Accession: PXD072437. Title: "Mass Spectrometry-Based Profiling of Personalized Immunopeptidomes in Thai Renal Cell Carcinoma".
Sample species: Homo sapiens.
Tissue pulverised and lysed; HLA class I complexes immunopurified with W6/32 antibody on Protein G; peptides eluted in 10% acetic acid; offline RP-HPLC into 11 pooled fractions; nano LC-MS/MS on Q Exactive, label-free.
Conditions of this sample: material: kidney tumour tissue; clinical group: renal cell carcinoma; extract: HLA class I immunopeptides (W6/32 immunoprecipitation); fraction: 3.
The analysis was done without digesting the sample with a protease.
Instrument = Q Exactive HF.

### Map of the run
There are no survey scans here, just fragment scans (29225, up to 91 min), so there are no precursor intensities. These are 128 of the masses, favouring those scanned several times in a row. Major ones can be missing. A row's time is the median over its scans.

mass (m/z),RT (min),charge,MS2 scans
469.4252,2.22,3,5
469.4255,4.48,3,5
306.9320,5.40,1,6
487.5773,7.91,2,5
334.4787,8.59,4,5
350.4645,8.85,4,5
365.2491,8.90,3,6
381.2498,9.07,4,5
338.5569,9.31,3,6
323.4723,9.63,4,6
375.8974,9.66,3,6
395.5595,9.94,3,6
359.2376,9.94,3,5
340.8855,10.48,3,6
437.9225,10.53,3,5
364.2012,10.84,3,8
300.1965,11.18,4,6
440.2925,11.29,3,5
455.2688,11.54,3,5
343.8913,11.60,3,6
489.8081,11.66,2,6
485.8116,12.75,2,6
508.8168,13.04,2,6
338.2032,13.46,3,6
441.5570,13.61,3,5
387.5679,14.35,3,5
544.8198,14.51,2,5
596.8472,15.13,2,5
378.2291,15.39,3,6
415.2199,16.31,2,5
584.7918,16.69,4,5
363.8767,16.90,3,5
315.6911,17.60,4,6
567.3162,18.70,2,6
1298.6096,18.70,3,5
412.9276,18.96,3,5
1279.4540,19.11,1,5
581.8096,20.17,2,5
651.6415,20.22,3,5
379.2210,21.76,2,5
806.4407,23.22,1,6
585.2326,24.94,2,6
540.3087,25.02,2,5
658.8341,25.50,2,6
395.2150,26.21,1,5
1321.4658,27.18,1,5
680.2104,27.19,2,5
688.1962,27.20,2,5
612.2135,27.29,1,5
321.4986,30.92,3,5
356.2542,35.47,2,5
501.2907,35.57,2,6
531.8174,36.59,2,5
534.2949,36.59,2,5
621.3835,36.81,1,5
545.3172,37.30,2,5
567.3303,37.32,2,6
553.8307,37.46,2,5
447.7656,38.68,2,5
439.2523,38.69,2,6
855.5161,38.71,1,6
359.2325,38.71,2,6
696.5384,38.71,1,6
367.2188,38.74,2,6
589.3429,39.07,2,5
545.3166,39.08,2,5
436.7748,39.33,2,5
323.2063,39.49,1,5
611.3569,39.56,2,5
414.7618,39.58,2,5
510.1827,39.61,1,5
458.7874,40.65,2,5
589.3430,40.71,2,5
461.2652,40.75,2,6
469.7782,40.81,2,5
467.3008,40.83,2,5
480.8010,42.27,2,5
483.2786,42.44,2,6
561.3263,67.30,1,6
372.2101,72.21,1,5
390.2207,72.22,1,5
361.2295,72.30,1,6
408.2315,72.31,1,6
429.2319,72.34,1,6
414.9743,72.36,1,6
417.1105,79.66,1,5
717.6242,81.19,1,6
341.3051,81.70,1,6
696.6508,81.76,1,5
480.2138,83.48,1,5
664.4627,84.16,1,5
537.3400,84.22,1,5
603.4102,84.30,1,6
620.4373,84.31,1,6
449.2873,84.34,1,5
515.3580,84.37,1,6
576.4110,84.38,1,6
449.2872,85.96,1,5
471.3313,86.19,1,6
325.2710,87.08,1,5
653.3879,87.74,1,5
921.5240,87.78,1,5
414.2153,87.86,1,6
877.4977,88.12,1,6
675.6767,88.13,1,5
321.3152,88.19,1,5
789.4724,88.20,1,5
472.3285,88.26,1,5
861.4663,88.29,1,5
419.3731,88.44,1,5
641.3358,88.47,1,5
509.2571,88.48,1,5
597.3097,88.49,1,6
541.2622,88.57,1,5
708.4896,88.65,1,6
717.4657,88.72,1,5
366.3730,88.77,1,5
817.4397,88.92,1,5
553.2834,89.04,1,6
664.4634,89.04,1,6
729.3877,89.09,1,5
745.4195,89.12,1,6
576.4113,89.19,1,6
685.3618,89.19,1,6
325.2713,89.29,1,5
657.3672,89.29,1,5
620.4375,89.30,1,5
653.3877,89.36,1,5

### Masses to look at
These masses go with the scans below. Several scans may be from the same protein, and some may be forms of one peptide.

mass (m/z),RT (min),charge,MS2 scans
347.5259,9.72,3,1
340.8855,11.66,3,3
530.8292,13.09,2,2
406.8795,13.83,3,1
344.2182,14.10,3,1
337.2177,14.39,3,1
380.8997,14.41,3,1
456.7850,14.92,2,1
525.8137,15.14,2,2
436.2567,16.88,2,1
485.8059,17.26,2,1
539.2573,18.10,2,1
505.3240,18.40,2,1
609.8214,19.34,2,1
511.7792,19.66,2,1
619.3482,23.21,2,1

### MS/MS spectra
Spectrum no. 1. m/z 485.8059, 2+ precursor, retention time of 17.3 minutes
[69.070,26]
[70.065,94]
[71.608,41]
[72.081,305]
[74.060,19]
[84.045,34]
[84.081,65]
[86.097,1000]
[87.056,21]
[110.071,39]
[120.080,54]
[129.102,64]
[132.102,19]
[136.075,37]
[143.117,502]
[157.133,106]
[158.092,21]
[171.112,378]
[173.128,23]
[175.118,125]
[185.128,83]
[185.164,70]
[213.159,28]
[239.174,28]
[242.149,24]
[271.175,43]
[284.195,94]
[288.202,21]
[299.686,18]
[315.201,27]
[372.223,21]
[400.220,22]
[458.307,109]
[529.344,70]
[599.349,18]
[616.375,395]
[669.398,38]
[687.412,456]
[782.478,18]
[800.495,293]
Annotated peaks: imm V = 72.081, imm L/I = 86.097, a2 = 143.117, int. IA-CO = 157.133, y1-NH3 = 158.092, b2 = 171.112, y1 = 175.118, int. IA = 185.128, int. VI-CO = 185.164, int. VI = 213.159, int. AGL = 242.149, y2-NH3 = 271.175, b3 = 284.195, y2 = 288.202, y6-H2O++ = 299.686, y4 = 458.307, y5 = 529.344, y6-NH3 = 599.349, y6 = 616.375, y7-H2O = 669.398, y7 = 687.412, y8-H2O = 782.478, y8 = 800.495
Interpretation: AVIASAGLLR
Certainty: confident

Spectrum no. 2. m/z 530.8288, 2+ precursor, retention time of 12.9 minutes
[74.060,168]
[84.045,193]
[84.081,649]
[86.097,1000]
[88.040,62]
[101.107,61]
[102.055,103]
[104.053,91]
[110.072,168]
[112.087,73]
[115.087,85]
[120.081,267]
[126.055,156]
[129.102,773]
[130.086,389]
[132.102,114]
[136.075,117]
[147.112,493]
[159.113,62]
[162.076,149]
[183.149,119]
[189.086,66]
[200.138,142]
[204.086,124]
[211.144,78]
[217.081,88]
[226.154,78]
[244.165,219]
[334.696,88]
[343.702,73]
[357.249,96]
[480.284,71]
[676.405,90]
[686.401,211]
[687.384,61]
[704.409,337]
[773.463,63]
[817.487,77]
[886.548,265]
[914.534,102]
Annotated peaks: imm T = 74.060, imm K-NH3 = 84.081, imm L/I = 86.097, imm K = 101.107, imm R-NH3 = 112.087, imm F = 120.081, y1-H2O = 129.102, y1-NH3 = 130.086, y1 = 147.112, int. PI-CO = 183.149, int. TS = 189.086, int. PI = 211.144, b6-H2O++ = 343.702, y3 = 357.249, b6-H2O = 686.401, b6-NH3 = 687.384, b6 = 704.409, y8-H2O = 886.548, b8 = 914.534
Interpretation: RVIFTSPIK
Certainty: probable

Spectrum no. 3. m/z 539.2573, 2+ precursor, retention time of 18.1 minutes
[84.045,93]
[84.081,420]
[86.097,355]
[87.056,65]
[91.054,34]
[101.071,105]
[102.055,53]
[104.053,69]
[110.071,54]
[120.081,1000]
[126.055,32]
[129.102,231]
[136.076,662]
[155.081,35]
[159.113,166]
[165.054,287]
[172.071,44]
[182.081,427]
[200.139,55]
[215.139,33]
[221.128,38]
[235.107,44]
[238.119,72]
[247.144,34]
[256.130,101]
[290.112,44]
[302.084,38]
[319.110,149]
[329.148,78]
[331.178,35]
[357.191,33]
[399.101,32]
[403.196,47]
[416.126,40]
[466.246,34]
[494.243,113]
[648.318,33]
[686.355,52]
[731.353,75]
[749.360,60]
Annotated peaks: imm K-NH3 = 84.081, imm M = 104.053, imm F = 120.081, imm Y = 136.076, int. PG = 155.081, y1 = 182.081, b2 = 200.139, int. PGT-H2O = 238.119, int. PGT = 256.130, y2 = 329.148, b3 = 331.178, int. PGTF = 403.196, a4 = 466.246, b4 = 494.243, b6 = 648.318, b7-H2O = 731.353, b7 = 749.360
Interpretation: KAMYPGTFY
Certainty: confident

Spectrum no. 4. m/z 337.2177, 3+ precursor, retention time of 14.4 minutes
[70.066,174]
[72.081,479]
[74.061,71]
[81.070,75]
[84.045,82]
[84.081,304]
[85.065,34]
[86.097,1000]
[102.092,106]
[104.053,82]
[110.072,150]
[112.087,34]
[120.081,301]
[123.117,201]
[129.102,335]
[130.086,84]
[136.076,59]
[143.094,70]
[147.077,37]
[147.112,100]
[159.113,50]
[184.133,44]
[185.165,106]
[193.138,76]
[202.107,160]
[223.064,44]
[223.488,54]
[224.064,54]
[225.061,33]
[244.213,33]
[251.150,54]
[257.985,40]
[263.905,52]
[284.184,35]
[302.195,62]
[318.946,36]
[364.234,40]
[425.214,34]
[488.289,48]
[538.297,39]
Annotated peaks: no assignments
Interpretation: not identified

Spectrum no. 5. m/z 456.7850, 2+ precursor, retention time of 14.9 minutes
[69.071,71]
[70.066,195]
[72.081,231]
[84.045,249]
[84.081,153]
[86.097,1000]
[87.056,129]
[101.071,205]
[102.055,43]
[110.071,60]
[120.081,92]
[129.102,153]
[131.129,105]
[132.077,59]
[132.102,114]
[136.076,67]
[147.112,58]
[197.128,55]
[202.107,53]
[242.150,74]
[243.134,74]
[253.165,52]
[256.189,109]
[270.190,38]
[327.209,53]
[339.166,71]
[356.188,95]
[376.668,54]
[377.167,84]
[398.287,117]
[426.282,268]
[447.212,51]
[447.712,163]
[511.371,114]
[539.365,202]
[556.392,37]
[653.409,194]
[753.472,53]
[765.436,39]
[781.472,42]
Annotated peaks: imm V = 72.081, imm Q-NH3 = 84.045, imm L/I = 86.097, imm N = 87.056, imm Q = 101.071, y1 = 132.102, y2-H2O = 242.150, y2-NH3 = 243.134, b2-NH3 = 253.165, b2 = 270.190, a4 = 398.287, b4 = 426.282, a5 = 511.371, b5 = 539.365, b6 = 653.409, a7 = 753.472, b7 = 781.472
Interpretation: IRGVINQL
Certainty: confident

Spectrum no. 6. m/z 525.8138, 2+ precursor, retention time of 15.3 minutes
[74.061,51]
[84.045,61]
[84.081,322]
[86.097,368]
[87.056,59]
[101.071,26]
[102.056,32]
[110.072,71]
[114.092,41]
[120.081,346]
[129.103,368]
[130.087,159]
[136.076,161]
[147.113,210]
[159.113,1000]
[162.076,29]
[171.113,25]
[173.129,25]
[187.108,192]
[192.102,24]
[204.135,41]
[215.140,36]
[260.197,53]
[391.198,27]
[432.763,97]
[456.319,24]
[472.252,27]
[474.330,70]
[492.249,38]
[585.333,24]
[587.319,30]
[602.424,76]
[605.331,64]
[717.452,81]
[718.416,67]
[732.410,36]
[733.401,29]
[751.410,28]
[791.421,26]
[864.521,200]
Annotated peaks: imm T = 74.061, imm K-NH3 = 84.081, imm L/I = 86.097, imm F = 120.081, y1-H2O = 129.103, y1-NH3 = 130.087, y1 = 147.113, a2 = 159.113, b2 = 187.108, y8++ = 432.763, b6-H2O = 587.319, b6 = 605.331, y8 = 864.521
Interpretation: VSIASFVTVK
Certainty: unlikely

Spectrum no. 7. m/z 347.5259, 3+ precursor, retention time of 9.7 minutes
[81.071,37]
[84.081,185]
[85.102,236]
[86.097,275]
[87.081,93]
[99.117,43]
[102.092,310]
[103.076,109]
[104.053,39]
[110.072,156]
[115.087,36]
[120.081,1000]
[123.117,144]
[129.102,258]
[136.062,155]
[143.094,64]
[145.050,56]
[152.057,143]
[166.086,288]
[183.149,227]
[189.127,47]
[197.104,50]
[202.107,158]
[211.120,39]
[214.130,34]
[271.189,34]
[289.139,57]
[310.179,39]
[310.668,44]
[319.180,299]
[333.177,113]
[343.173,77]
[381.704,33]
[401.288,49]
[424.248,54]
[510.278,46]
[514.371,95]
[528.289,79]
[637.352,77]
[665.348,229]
Annotated peaks: imm L/I = 86.097, imm H = 110.072, imm F = 120.081, y1 = 166.086, b2-NH3 = 197.104, b2 = 214.130, b6++ = 333.177, b7++ = 381.704, b5-H2O = 510.278, b5 = 528.289, a6 = 637.352, b6 = 665.348
Interpretation: GRLNSHPIF
Certainty: confident

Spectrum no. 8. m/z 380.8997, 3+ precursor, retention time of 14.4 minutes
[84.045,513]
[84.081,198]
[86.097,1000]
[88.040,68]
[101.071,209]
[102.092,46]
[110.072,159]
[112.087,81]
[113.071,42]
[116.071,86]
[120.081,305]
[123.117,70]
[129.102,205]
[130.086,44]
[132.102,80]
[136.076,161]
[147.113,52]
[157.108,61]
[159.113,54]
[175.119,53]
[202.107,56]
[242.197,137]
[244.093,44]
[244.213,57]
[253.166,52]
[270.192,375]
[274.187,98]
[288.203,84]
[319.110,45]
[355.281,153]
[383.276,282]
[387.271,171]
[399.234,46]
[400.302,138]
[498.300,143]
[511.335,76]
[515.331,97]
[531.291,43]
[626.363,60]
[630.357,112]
Annotated peaks: imm Q-NH3 = 84.045, imm L/I = 86.097, imm D = 88.040, imm Q = 101.071, imm R-NH3 = 112.087, a2 = 242.197, int. QD = 244.093, b2-NH3 = 253.166, b2 = 270.192, y2 = 274.187, a3 = 355.281, b3 = 383.276, y3 = 387.271, y4-NH3 = 498.300, b4 = 511.335, y4 = 515.331, b5 = 626.363, y5 = 630.357
Interpretation: RLLQDQLRV
Certainty: confident

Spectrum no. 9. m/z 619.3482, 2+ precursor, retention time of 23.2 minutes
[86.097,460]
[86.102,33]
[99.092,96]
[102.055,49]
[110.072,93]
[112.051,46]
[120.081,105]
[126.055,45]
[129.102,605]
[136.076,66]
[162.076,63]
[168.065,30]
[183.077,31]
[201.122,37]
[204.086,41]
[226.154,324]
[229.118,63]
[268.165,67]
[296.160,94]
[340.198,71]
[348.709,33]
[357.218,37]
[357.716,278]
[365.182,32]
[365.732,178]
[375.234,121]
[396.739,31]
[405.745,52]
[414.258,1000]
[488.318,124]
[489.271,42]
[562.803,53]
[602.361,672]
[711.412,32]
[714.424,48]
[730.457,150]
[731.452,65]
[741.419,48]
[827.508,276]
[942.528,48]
Annotated peaks: imm L/I = 86.097, b2 = 183.077, int. LS = 201.122, int. PK = 226.154, int. ID = 229.118, a3 = 268.165, b3 = 296.160, int. PKN = 340.198, y6++ = 365.732, y3 = 375.234, y7-NH3++ = 405.745, y7++ = 414.258, y4 = 488.318, y5 = 602.361, y6 = 730.457, y7 = 827.508, y8 = 942.528
Interpretation: (pyro)-QAIDPKNLSRL
Certainty: confident

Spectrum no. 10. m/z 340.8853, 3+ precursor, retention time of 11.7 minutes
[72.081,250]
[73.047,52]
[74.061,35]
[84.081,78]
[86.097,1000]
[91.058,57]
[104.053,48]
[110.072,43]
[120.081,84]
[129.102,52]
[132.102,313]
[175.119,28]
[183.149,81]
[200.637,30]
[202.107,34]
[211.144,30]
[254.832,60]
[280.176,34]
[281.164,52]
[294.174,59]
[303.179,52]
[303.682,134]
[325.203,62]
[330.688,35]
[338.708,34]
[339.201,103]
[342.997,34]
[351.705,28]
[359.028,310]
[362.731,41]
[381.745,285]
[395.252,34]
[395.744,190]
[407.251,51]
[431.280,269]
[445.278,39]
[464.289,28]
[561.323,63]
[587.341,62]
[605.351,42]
Annotated peaks: imm V = 72.081, imm L/I = 86.097, imm H = 110.072, y1 = 132.102, b5++ = 303.682, b6-NH3++ = 330.688, b6++ = 339.201, b7++ = 395.744, b8++ = 445.278
Interpretation: GRHVRALVL
Certainty: probable

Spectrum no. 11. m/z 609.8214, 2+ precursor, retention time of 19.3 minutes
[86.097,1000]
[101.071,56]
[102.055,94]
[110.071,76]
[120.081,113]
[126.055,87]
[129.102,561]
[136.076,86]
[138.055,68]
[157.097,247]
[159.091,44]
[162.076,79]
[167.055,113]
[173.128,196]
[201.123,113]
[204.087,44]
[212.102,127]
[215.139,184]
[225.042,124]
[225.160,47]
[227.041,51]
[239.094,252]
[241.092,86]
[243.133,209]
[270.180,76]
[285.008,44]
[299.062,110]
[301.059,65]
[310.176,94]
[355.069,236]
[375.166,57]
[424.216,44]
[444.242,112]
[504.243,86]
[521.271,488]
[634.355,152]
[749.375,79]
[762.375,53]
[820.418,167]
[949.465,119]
Annotated peaks: imm L/I = 86.097, imm E = 102.055, a2 = 129.102, imm Y = 136.076, b2 = 157.097, int. PN = 212.102, int. LE-CO = 215.139, int. LE = 243.133, b3 = 270.180, y2 = 310.176, int. PNY = 375.166, y3 = 424.216, y4-NH3 = 504.243, y4 = 521.271, y5 = 634.355, y6 = 749.375, y7 = 820.418, y8 = 949.465
Interpretation: GVLEADLPNYK
Certainty: confident

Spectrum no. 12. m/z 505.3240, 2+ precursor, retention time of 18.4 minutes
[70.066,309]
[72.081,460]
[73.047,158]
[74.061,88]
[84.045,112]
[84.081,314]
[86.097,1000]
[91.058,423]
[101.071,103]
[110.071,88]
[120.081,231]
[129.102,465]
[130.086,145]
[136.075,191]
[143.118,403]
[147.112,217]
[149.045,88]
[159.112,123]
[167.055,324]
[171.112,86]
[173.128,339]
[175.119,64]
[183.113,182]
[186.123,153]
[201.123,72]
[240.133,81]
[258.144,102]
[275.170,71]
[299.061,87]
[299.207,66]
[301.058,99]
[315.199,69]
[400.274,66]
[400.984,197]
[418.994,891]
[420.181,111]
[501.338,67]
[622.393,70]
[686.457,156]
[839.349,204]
Annotated peaks: imm V = 72.081, a1 = 84.045, imm K-NH3 = 84.081, imm L/I = 86.097, imm Q = 101.071, y1-H2O = 129.102, y1-NH3 = 130.086, y1 = 147.112, a2 = 183.113, y2-NH3 = 258.144, y2 = 275.170, int. IGK = 299.207, y7++ = 400.274, y4 = 501.338, b6 = 622.393, y6 = 686.457
Interpretation: (pyro)-QVIGKLIQK
Certainty: confident

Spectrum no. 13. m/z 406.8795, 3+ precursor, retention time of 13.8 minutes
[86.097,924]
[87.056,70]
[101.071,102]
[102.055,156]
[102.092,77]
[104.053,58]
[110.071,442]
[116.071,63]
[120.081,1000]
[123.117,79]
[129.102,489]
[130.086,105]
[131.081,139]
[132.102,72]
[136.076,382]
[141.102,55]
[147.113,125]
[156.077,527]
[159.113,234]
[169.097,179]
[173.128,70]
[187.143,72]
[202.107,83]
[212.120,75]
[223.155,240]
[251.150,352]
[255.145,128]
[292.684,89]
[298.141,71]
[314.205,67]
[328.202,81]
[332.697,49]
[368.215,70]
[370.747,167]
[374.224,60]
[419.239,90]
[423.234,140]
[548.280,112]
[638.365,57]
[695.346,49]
Annotated peaks: imm L/I = 86.097, imm E = 102.055, imm H = 110.071, imm F = 120.081, int. PA-CO = 141.102, y1 = 156.077, int. PA = 169.097, y4++ = 212.120, a2 = 223.155, b2 = 251.150, y2 = 255.145, int. PAE = 298.141, b4 = 419.239, y4 = 423.234, b5 = 548.280, b6 = 695.346
Interpretation: HLPAEFTPAVH
Certainty: confident

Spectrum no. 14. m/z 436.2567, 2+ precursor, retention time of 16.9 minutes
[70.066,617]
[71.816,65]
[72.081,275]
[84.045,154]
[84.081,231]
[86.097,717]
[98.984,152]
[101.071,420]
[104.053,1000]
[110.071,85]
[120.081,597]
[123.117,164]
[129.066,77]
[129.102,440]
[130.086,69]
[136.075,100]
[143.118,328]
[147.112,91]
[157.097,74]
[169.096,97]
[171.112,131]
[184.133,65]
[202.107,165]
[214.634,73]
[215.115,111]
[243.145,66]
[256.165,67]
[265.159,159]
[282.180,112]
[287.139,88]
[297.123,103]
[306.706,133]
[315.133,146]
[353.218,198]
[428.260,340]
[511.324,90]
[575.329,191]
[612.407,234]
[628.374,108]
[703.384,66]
Annotated peaks: imm P = 70.066, imm K-NH3 = 84.081, imm L/I = 86.097, a2 = 101.071, imm M = 104.053, b2 = 129.066, y1-H2O = 129.102, y1-NH3 = 130.086, y1 = 147.112, int. ALA = 256.165, int. PAL = 282.180, y6++ = 306.706, int. PALA = 353.218, y6 = 612.407
Interpretation: GAMPALALK
Certainty: probable

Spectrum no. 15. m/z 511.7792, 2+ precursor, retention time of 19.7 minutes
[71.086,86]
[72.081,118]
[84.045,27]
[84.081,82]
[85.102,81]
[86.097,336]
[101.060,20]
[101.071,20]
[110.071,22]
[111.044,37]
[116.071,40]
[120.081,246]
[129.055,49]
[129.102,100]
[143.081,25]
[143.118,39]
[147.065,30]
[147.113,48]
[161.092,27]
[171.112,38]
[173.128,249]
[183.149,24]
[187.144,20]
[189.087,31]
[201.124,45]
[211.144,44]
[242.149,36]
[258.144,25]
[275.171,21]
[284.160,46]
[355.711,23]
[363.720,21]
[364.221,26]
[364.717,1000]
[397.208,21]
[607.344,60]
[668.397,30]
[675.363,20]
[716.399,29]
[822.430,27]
Annotated peaks: imm Q-NH3 = 84.045, imm K-NH3 = 84.081, imm L/I = 86.097, imm Q = 101.071, imm F = 120.081, y1-H2O = 129.102, y1 = 147.113, a2 = 173.128, b2 = 201.124, y2-NH3 = 258.144, y2 = 275.171, y6 = 675.363, y7 = 822.430
Interpretation: SLFDATLQK
Certainty: confident

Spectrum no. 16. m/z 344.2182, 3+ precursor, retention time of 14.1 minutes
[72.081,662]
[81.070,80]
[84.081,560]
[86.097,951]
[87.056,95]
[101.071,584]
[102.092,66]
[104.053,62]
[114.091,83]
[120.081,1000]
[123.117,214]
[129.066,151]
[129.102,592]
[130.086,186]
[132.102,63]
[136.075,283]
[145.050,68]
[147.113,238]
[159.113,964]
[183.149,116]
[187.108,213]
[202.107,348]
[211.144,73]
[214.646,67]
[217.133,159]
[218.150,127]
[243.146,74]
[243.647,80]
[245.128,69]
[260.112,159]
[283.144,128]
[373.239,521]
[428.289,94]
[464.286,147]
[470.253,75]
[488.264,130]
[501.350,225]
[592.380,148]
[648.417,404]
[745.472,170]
Annotated peaks: imm V = 72.081, imm K-NH3 = 84.081, imm F = 120.081, y1-H2O = 129.102, y1-NH3 = 130.086, y1 = 147.113, a2 = 159.113, b2 = 187.108, int. PF-CO = 217.133, int. PF = 245.128, y6++ = 373.239, y4 = 501.350, y5 = 648.417, y6 = 745.472
Interpretation: SVVPFVRVK
Certainty: confident

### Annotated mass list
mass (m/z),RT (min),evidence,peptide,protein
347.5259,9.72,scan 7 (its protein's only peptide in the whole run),GRLNSHPIF,IGF2R (rests on one peptide)
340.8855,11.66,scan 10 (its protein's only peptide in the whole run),GRHVRALVL,UBA1 (rests on one peptide)
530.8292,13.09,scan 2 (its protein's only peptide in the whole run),RVIFTSPIK,MTREX (rests on one peptide)
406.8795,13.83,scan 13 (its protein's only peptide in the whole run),HLPAEFTPAVH,HBA1 (or a close relative) (rests on one peptide)
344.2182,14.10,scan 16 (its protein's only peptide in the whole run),SVVPFVRVK,USP39 (rests on one peptide)
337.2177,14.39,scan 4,unknown,-
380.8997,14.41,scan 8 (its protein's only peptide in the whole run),RLLQDQLRV,MPRIP (rests on one peptide)
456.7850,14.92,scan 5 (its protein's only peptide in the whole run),IRGVINQL,DYNC2LI1 (rests on one peptide)
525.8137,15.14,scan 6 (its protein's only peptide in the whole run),VSIASFVTVK (only a guess),"POGZ, if the peptide is right (rests on one peptide)"
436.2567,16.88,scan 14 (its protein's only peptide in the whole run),GAMPALALK,PDGFRB (rests on one peptide)
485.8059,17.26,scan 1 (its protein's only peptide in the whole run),AVIASAGLLR,NSUN5 (rests on one peptide)
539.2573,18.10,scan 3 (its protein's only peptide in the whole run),KAMYPGTFY,APOBEC3C (rests on one peptide)
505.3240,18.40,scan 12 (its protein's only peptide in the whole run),(pyro)-QVIGKLIQK,NAIP (rests on one peptide)
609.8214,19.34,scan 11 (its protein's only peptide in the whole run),GVLEADLPNYK,NCBP1 (rests on one peptide)
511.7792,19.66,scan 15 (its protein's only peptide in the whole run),SLFDATLQK,MLH3 (rests on one peptide)
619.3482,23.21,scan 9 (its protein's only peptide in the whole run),(pyro)-QAIDPKNLSRL,ATM (rests on one peptide)